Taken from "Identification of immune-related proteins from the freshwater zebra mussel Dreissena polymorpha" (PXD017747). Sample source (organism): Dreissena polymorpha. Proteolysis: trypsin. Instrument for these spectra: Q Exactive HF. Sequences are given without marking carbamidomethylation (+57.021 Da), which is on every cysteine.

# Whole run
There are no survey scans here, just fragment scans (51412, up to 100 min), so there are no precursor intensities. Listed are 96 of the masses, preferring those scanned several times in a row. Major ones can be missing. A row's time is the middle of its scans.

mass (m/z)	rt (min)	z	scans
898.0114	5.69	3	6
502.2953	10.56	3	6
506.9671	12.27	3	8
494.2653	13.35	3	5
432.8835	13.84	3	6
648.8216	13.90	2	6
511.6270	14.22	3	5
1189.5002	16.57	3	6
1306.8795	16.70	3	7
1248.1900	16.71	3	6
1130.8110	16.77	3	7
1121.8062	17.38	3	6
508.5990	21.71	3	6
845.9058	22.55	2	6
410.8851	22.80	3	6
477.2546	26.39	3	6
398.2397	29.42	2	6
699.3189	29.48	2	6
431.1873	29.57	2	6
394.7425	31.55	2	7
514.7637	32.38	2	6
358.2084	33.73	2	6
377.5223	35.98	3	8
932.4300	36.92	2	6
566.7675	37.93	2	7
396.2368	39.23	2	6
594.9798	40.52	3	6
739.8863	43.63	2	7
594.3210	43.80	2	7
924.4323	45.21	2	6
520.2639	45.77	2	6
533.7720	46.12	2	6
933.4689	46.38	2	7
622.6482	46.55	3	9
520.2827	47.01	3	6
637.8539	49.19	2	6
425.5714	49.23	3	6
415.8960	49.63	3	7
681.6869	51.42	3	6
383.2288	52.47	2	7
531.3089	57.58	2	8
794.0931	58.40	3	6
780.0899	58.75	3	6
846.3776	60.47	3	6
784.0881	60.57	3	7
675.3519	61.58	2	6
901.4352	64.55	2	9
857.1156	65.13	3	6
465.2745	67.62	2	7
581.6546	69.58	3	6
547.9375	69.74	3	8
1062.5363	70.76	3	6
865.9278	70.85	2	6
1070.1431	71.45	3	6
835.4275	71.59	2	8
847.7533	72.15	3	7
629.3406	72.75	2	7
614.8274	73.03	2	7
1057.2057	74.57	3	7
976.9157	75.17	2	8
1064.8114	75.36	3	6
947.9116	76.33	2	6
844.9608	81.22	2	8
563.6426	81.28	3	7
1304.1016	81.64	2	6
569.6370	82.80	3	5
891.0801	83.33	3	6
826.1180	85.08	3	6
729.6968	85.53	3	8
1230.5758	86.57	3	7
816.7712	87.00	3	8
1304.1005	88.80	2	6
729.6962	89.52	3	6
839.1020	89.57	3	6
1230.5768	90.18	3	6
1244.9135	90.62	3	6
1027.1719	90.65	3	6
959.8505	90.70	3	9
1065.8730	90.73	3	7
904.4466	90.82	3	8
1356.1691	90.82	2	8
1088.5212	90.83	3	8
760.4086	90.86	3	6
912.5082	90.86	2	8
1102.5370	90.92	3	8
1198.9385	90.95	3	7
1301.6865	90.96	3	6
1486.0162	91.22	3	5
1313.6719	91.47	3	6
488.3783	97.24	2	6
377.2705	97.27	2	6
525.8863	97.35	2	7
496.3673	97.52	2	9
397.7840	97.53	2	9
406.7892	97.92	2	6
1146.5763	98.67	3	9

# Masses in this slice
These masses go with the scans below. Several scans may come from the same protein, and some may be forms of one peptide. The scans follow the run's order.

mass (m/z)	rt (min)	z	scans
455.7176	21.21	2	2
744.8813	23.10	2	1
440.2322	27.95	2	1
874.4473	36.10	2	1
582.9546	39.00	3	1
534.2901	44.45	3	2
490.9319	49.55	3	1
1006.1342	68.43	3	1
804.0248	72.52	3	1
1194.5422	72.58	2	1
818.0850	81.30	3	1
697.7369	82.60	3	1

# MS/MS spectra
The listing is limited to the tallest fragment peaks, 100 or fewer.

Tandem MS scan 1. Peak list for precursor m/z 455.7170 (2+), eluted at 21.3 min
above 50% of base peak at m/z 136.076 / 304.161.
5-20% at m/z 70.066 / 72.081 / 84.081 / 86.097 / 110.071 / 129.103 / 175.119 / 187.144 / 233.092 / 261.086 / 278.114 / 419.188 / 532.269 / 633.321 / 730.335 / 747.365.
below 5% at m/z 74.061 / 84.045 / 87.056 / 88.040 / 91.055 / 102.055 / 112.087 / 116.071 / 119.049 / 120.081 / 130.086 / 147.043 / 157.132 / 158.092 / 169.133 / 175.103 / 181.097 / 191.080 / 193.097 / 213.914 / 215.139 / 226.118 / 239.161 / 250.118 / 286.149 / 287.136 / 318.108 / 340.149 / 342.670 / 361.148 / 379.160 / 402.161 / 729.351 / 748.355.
Putative peptide: YNTIDER, probability 99%
Protein: ATP synthase subunit d, mitochondrial (DPMN_025155, A0A9D4LQS5)
Marked peaks: 175.119 [y1], 304.161 [y2], 419.188 [y3], 532.269 [y4], 633.321 [y5], 747.365 [y6], 278.114 [b2], 379.160 [b3], 158.092 [y1-NH3], 286.149 [y2-H2O], 287.136 [y2-NH3], 402.161 [y3-NH3], 729.351 [y6-H2O], 730.335 [y6-NH3], 261.086 [b2-NH3], 361.148 [b3-H2O], 250.118 [a2], 187.144 [internal TI-CO], 215.139 [internal TI], 74.061 [T immonium], 84.045 [E-H2O immonium], 86.097 [L/I immonium], 87.056 [N immonium], 88.040 [D immonium], 102.055 [E immonium], 112.087 [R-NH3 immonium], 136.076 [Y immonium]

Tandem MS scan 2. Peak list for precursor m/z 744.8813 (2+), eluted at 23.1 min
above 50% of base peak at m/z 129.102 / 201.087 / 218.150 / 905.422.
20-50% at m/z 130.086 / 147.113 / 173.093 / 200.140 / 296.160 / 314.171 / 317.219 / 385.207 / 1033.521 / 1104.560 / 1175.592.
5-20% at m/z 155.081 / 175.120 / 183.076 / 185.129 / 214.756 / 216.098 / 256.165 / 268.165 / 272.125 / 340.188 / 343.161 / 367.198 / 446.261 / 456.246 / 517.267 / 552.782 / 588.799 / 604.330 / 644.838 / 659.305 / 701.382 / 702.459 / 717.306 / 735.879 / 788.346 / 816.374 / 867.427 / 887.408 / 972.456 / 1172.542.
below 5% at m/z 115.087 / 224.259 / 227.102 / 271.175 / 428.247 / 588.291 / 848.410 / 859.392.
Putative peptide: EALAAKGEDSAEVAK, probability 99%
Protein: ATP synthase subunit d, mitochondrial (DPMN_025155, A0A9D4LQS5)
Marked peaks: 147.113 [y1], 218.150 [y2], 317.219 [y3], 446.261 [y4], 604.330 [y6], 848.410 [y8], 905.422 [y9], 1033.521 [y10], 517.267 [y10²⁺], 1104.560 [y11], 552.782 [y11²⁺], 1175.592 [y12], 644.838 [y13²⁺], 201.087 [b2], 314.171 [b3], 385.207 [b4], 456.246 [b5], 972.456 [b10], 1172.542 [b12], 129.102 [y1-H2O], 130.086 [y1-NH3], 200.140 [y2-H2O], 428.247 [y4-H2O], 887.408 [y9-H2O], 183.076 [b2-H2O], 296.160 [b3-H2O], 367.198 [b4-H2O], 867.427 [b9-H2O], 173.093 [a2], 735.879 [precursor-H2O²⁺], 185.129 [internal AL], 256.165 [internal ALA], 271.175 [internal AAK]

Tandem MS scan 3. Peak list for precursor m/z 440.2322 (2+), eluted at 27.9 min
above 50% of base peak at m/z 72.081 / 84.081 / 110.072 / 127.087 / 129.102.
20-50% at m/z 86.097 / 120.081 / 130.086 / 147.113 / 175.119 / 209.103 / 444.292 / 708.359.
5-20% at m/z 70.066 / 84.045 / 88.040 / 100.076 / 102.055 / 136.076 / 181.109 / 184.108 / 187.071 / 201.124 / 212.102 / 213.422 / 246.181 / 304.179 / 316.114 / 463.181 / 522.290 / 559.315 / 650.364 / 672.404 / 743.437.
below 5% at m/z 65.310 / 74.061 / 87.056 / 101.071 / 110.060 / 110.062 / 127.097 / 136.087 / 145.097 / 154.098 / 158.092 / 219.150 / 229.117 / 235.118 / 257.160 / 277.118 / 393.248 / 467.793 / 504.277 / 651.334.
Putative peptide: no reliable match

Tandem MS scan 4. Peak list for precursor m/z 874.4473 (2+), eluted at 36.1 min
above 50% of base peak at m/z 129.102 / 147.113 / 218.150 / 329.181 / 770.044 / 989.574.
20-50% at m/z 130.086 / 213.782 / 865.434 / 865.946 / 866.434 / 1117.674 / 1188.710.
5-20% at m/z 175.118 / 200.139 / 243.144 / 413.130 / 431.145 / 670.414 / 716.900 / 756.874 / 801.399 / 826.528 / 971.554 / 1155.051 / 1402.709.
Putative peptide: EADDEAKYRPLIEAK, probability 99%
Protein: ATP synthase subunit d, mitochondrial (DPMN_025155, A0A9D4LQS5)
Marked peaks: 147.113 [y1], 218.150 [y2], 670.414 [y6], 826.528 [y7], 989.574 [y8], 1117.674 [y9], 1188.710 [y10], 716.900 [y12²⁺], 431.145 [b4], 801.399 [b14²⁺], 129.102 [y1-H2O], 130.086 [y1-NH3], 200.139 [y2-H2O], 329.181 [y3-H2O], 971.554 [y8-H2O], 413.130 [b4-H2O], 756.874 [b13-H2O²⁺], 865.434 [precursor-H2O²⁺], 865.946 [precursor-NH3²⁺]

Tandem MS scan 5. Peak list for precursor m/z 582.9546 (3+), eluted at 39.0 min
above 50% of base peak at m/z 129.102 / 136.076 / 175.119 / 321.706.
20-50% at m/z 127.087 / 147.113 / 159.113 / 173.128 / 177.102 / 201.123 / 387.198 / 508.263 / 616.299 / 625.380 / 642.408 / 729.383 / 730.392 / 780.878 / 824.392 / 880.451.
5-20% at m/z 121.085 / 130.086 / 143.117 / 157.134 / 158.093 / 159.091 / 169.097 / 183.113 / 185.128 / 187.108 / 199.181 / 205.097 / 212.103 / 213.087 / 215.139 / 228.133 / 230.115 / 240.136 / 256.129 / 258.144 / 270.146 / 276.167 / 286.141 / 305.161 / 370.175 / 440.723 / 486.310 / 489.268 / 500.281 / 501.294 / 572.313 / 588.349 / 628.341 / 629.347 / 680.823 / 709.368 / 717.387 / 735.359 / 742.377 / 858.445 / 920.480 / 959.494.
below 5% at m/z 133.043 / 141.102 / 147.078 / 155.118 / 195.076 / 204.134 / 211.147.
Putative peptide: VSSLETDEEDPIRTR, probability 99%
Protein: Uncharacterized protein (DPMN_134400, A0A9D4FXA6)
Marked peaks: 175.119 [y1], 276.167 [y2], 642.408 [y5], 321.706 [y5²⁺], 508.263 [y8²⁺], 616.299 [y10²⁺], 680.823 [y11²⁺], 780.878 [y13²⁺], 824.392 [y14²⁺], 187.108 [b2], 158.093 [y1-NH3], 625.380 [y5-NH3], 169.097 [b2-H2O], 256.129 [b3-H2O], 159.113 [a2]

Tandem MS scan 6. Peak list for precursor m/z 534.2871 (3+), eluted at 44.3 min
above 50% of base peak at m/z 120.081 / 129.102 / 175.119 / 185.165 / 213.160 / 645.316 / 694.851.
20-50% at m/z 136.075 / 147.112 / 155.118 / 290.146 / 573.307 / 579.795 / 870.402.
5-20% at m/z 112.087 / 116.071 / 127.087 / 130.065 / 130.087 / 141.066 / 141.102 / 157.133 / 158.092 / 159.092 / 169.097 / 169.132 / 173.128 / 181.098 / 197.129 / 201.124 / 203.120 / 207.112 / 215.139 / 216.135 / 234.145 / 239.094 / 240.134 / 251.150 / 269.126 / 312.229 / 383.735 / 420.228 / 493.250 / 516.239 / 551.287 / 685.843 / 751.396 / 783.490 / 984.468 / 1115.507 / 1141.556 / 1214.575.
Putative peptide: VLVMGTLSQRPEDR, probability 99%
Protein: Uncharacterized protein (DPMN_012850, A0A9D4S3R5)
Marked peaks: 175.119 [y1], 290.146 [y2], 516.239 [y4], 551.287 [y9²⁺], 579.795 [y10²⁺], 645.316 [y11²⁺], 694.851 [y12²⁺], 751.396 [y13²⁺], 213.160 [b2], 312.229 [b3], 158.092 [y1-NH3], 870.402 [y7-NH3], 1141.556 [y10-NH3], 685.843 [y12-H2O²⁺], 185.165 [a2], 173.128 [internal LS-CO], 197.129 [internal TL-H2O], 201.124 [internal LS], 215.139 [internal TL], 112.087 [R-NH3 immonium]

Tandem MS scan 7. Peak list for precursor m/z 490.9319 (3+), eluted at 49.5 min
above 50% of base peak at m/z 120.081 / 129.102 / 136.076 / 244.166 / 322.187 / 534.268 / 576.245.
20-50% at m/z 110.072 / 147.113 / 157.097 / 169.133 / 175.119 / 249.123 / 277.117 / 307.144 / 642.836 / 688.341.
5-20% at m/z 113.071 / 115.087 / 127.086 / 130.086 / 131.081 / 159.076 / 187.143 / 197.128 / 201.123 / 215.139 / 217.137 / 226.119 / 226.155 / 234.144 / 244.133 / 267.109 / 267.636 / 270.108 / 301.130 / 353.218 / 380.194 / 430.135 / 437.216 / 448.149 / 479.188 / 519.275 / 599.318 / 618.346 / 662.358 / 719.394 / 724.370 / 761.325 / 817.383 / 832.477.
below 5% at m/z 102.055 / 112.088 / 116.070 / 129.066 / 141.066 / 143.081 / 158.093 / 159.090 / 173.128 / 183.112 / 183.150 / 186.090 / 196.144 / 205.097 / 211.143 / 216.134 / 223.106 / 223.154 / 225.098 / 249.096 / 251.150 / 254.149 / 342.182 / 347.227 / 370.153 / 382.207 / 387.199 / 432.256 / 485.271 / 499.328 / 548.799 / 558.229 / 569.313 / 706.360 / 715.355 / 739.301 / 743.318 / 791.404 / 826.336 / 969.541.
Putative peptide: ASTLEHLTVGDLSK, probability 90%
Protein: Sulfotransferase domain-containing protein (DPMN_012681, A0A9D4N6A5)
Marked peaks: 147.113 [y1], 234.144 [y2], 347.227 [y3], 519.275 [y5], 618.346 [y6], 719.394 [y7], 832.477 [y8], 969.541 [y9], 485.271 [y9²⁺], 159.076 [b2], 129.102 [y1-H2O], 130.086 [y1-NH3], 216.134 [y2-H2O], 141.066 [b2-H2O], 131.081 [a2], 102.055 [E immonium], 110.072 [H immonium]

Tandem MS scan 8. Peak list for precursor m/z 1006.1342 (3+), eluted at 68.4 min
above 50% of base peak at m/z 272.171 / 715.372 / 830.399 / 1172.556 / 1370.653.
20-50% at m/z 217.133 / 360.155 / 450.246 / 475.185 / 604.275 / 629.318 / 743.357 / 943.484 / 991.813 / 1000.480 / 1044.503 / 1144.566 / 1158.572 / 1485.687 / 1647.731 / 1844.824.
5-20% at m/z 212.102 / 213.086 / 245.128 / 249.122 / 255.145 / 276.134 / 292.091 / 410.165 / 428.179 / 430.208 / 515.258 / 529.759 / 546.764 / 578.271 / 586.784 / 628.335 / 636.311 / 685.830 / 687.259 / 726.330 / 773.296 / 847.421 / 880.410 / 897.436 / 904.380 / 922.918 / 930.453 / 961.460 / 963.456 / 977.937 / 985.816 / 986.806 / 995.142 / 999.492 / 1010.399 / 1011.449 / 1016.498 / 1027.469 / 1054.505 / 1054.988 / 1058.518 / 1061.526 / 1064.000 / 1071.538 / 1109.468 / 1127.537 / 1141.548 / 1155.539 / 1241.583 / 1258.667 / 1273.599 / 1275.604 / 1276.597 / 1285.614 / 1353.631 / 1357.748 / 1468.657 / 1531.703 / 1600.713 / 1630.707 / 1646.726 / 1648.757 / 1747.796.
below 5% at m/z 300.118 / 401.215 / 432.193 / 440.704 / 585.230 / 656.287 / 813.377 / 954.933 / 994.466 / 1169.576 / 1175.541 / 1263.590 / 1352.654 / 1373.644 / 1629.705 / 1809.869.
Putative peptide: NPNFRNPGFQPFDDPDSQIDSLNEPR, probability 99%
Protein: ATP synthase subunit d, mitochondrial (DPMN_025155, A0A9D4LQS5)
Marked peaks: 272.171 [y2], 401.215 [y3], 515.258 [y4], 628.335 [y5], 715.372 [y6], 830.399 [y7], 943.484 [y8], 1071.538 [y9], 1158.572 [y10], 1273.599 [y11], 1370.653 [y12], 685.830 [y12²⁺], 1485.687 [y13], 1600.713 [y14], 1747.796 [y15], 1844.824 [y16], 922.918 [y16²⁺], 212.102 [b2], 629.318 [b5], 743.357 [b6], 897.436 [b8], 1044.503 [b9], 1172.556 [b10], 586.784 [b10²⁺], 1531.703 [b13], 1646.726 [b14], 255.145 [y2-NH3], 249.122 [y4-H2O²⁺], 813.377 [y7-NH3], 1054.505 [y9-NH3], 1141.548 [y10-NH3], 1352.654 [y12-H2O], 1353.631 [y12-NH3], 1468.657 [y13-NH3], 977.937 [y17-H2O²⁺], 1263.590 [y22-H2O²⁺], 726.330 [b6-NH3], 880.410 [b8-NH3], 440.704 [b8-NH3²⁺], 1027.469 [b9-NH3], 1155.539 [b10-NH3], 578.271 [b10-NH3²⁺], 1629.705 [b14-NH3], 1016.498 [a9], 1144.566 [a10], 213.086 [internal DP], 217.133 [internal PF-CO], 245.128 [internal PF], 276.134 [internal FQ], 300.118 [internal PDS], 360.155 [internal PFD], 428.179 [internal PDSQ], 430.208 [internal PGFQ], 475.185 [internal PFDD], 656.287 [internal PDSQID], 687.259 [internal PFDDPD], 1630.707 [b14-NH3 iso1], 1647.731 [b14 iso1]

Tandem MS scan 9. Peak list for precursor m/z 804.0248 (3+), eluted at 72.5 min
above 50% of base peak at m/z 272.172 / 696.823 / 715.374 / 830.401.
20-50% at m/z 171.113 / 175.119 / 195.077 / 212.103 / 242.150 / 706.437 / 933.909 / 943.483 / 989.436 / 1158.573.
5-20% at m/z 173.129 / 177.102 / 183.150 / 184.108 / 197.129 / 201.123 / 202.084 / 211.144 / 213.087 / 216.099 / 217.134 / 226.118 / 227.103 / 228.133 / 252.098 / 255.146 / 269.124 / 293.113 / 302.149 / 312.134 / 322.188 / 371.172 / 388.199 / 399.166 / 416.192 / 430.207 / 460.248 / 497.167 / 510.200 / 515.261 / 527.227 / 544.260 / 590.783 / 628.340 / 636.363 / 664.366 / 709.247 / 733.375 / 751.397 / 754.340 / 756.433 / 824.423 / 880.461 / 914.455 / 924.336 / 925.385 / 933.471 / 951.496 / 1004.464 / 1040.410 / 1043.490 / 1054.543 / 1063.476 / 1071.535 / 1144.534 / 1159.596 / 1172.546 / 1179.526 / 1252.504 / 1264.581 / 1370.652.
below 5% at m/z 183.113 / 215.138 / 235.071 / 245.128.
Against scan 8, the neutral mass is about 606.33 Da lighter. The peaks in common include scan 8's y4, y5, y6, y7, y8, y9, y10 and y12. Moved by the same mass: that scan's b14 to 1040.410 (b9 here).
Putative peptide: NPGFQPFDDPDSQIDSLNEPR and a sodium ion in place of a proton (+21.982 Da), position not fixed by the fragments, probability 90%
Protein: ATP synthase subunit d, mitochondrial (DPMN_025155, A0A9D4LQS5)
Marked peaks: 175.119 [y1], 272.172 [y2], 515.261 [y4], 628.340 [y5], 715.374 [y6], 830.401 [y7], 943.483 [y8], 1071.535 [y9], 1158.573 [y10], 1370.652 [y12], 754.340 [y13²⁺], 933.909 [y16²⁺], 212.103 [b2], 269.124 [b3], 416.192 [b4], 1040.410 [b9], 255.146 [y2-NH3], 195.077 [b2-NH3], 252.098 [b3-NH3], 399.166 [b4-NH3], 527.227 [b5-NH3], 184.108 [a2], 388.199 [a4], 173.129 [internal SL-CO], 183.113 [internal SL-H2O], 201.123 [internal SL], 213.087 [internal PD], 216.099 [internal SQ], 217.134 [internal PF-CO], 226.118 [internal QP], 227.103 [internal EP], 228.133 [internal LN], 235.071 [internal D(+21.98)P], 242.150 [internal QI], 245.128 [internal PF], 302.149 [internal PGF], 430.207 [internal PGFQ], 497.167 [internal PFDD(+21.98)], 709.247 [internal PFDD(+21.98)PD]

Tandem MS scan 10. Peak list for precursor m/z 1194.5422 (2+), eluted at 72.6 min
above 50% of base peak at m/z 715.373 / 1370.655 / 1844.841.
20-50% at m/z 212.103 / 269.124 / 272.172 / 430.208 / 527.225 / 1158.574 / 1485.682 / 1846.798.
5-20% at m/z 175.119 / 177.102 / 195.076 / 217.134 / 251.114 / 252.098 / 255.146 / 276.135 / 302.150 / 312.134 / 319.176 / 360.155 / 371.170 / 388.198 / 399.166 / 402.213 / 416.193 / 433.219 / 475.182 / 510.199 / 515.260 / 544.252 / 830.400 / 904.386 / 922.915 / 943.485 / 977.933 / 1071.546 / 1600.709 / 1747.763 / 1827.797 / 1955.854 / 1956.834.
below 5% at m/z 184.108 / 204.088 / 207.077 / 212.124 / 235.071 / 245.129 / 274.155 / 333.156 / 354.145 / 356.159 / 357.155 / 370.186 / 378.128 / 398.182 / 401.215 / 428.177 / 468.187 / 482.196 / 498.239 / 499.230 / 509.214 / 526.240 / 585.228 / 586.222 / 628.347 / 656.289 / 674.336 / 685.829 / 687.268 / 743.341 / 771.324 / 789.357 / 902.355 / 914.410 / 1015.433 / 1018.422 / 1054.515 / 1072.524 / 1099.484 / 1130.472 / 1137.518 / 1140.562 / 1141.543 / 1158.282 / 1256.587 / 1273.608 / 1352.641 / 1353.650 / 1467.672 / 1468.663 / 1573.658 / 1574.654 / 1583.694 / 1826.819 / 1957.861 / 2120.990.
Relative to scan 9, the neutral mass is about 21.98 Da lighter. Recurring here: that scan's y4, y5, y6, y7, y8, y9, y10 and y12. Moved by the same mass, divided by the ion's charge: that scan's b9 to 1018.422, y13²⁺ to 743.341, y16²⁺ to 922.915.
Putative peptide: NPGFQPFDDPDSQIDSLNEPR, probability 99%
Protein: ATP synthase subunit d, mitochondrial (DPMN_025155, A0A9D4LQS5)
Marked peaks: 175.119 [y1], 272.172 [y2], 401.215 [y3], 515.260 [y4], 628.347 [y5], 715.373 [y6], 830.400 [y7], 943.485 [y8], 1071.546 [y9], 1158.574 [y10], 1273.608 [y11], 1370.655 [y12], 685.829 [y12²⁺], 1485.682 [y13], 743.341 [y13²⁺], 1600.709 [y14], 1747.763 [y15], 1844.841 [y16], 922.915 [y16²⁺], 1137.518 [y20²⁺], 212.103 [b2], 269.124 [b3], 416.193 [b4], 544.252 [b5], 1018.422 [b9], 255.146 [y2-NH3], 1054.515 [y9-NH3], 1140.562 [y10-H2O], 1141.543 [y10-NH3], 1352.641 [y12-H2O], 1467.672 [y13-H2O], 1468.663 [y13-NH3], 1583.694 [y14-NH3], 1826.819 [y16-H2O], 1827.797 [y16-NH3], 914.410 [y16-NH3²⁺], 1955.854 [y17-NH3], 977.933 [y17-H2O²⁺], 195.076 [b2-NH3], 251.114 [b3-H2O], 252.098 [b3-NH3], 398.182 [b4-H2O], 399.166 [b4-NH3], 526.240 [b5-H2O], 527.225 [b5-NH3], 184.108 [a2], 388.198 [a4], 217.134 [internal PF-CO], 245.129 [internal PF], 276.135 [internal FQ], 302.150 [internal PGF], 333.156 [internal GFQ], 360.155 [internal PFD], 378.128 [internal FDD], 428.177 [internal PDSQ], 430.208 [internal PGFQ], 475.182 [internal PFDD], 656.289 [internal PDSQID], 1353.650 [y12-H2O iso1]

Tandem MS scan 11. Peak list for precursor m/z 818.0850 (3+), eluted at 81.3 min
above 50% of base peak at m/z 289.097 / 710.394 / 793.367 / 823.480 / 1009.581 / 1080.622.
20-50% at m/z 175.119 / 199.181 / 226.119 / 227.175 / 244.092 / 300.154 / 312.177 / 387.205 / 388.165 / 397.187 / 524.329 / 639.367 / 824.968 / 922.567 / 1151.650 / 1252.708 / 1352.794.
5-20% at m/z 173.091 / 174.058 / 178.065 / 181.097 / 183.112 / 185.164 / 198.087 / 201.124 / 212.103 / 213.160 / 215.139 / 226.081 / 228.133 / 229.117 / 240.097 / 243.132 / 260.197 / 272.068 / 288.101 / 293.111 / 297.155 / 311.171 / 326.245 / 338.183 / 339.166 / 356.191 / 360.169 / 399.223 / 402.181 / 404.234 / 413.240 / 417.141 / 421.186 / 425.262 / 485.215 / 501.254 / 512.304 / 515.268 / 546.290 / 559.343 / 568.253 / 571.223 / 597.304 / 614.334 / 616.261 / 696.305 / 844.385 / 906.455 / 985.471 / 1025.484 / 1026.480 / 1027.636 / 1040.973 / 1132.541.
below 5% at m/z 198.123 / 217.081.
Putative peptide: LLCQVLDDNETAASVLADVIHR, probability 99%
Protein: Inositol polyphosphate 1-phosphatase (DPMN_061919, A0A9D4HHB7)
Marked peaks: 175.119 [y1], 312.177 [y2], 425.262 [y3], 524.329 [y4], 639.367 [y5], 710.394 [y6], 823.480 [y7], 1009.581 [y9], 1080.622 [y10], 1151.650 [y11], 1252.708 [y12], 227.175 [b2], 387.205 [b3], 515.268 [b4], 614.334 [b5], 311.171 [y5-H2O²⁺], 597.304 [b5-NH3], 199.181 [a2], 173.091 [internal TA], 185.164 [internal VL-CO], 201.124 [internal LD-CO], 213.160 [internal VL], 226.081 [internal NE-H2O], 228.133 [internal QV], 229.117 [internal LD], 244.092 [internal NE], 289.097 [internal CQ], 300.154 [internal LAD], 388.165 [internal CQV], 399.223 [internal VLAD], 402.181 [internal LCQ]

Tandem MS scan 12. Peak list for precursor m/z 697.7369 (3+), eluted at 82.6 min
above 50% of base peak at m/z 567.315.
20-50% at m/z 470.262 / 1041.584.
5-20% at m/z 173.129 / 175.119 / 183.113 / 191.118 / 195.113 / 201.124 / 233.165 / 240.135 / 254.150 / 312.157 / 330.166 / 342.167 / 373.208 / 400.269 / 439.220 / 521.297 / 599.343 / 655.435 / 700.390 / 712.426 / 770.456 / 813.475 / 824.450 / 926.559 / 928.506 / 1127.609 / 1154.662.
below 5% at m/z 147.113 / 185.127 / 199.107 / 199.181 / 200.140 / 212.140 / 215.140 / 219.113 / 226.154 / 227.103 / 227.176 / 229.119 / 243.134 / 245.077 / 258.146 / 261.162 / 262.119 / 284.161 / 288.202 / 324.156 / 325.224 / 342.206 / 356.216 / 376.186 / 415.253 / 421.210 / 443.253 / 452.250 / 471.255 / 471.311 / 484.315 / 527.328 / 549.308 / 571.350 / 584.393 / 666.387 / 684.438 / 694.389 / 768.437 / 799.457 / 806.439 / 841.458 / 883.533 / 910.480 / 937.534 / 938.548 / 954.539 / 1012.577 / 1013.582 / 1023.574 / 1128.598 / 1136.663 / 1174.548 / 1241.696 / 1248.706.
Putative peptide: LSEIKEILDIIGTVPPPEK, probability 99%
Protein: ATP synthase subunit d, mitochondrial (DPMN_025155, A0A9D4LQS5)
Marked peaks: 147.113 [y1], 373.208 [y3], 470.262 [y4], 567.315 [y5], 284.161 [y5²⁺], 666.387 [y6], 824.450 [y8], 937.534 [y9], 201.124 [b2], 330.166 [b3], 443.253 [b4], 571.350 [b5], 700.390 [b6], 813.475 [b7], 926.559 [b8], 1041.584 [b9], 521.297 [b9²⁺], 1154.662 [b10], 258.146 [y2-H2O], 452.250 [y4-H2O], 549.308 [y5-H2O], 806.439 [y8-H2O], 183.113 [b2-H2O], 312.157 [b3-H2O], 1023.574 [b9-H2O], 1136.663 [b10-H2O], 173.129 [a2], 415.253 [a4], 195.113 [internal PP], 199.107 [internal PE-CO], 199.181 [internal IL-CO], 215.140 [internal EI-CO], 227.103 [internal PE], 227.176 [internal IL], 229.119 [internal LD], 243.134 [internal EI], 324.156 [internal PPE], 342.206 [internal ILD], 421.210 [internal PPPE], 484.315 [internal IKEI]

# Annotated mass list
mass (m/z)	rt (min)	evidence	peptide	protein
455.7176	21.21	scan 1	YNTIDER	ATP synthase subunit d, mitochondrial (A0A9D4LQS5)
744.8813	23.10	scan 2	EALAAKGEDSAEVAK	ATP synthase subunit d, mitochondrial (A0A9D4LQS5)
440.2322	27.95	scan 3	not assigned	-
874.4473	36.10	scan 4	EADDEAKYRPLIEAK	ATP synthase subunit d, mitochondrial (A0A9D4LQS5)
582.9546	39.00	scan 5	VSSLETDEEDPIRTR	Uncharacterized protein (A0A9D4FXA6)
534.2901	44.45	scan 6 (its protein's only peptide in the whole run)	VLVMGTLSQRPEDR	Uncharacterized protein (A0A9D4S3R5) (rests on one peptide)
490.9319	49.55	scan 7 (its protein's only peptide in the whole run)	ASTLEHLTVGDLSK	Sulfotransferase domain-containing protein (A0A9D4N6A5) (rests on one peptide)
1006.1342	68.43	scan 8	NPNFRNPGFQPFDDPDSQIDSLNEPR	ATP synthase subunit d, mitochondrial (A0A9D4LQS5)
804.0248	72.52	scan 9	NPGFQPFDDPDSQIDSLNEPR + a sodium ion in place of a proton (+21.982 Da) (site open)	ATP synthase subunit d, mitochondrial (A0A9D4LQS5)
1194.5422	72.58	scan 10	NPGFQPFDDPDSQIDSLNEPR	ATP synthase subunit d, mitochondrial (A0A9D4LQS5)
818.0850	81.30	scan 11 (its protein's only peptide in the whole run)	LLCQVLDDNETAASVLADVIHR	Inositol polyphosphate 1-phosphatase (A0A9D4HHB7) (rests on one peptide)
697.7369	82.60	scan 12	LSEIKEILDIIGTVPPPEK	ATP synthase subunit d, mitochondrial (A0A9D4LQS5)

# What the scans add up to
- Scans 1, 2, 4, 8, 9, 10 and 12: 6 peptides of ATP synthase subunit d, mitochondrial (DPMN_025155, A0A9D4LQS5). These scans cover residues 114-132, 148-180, 190-204 and 208-222 of its 224 residues.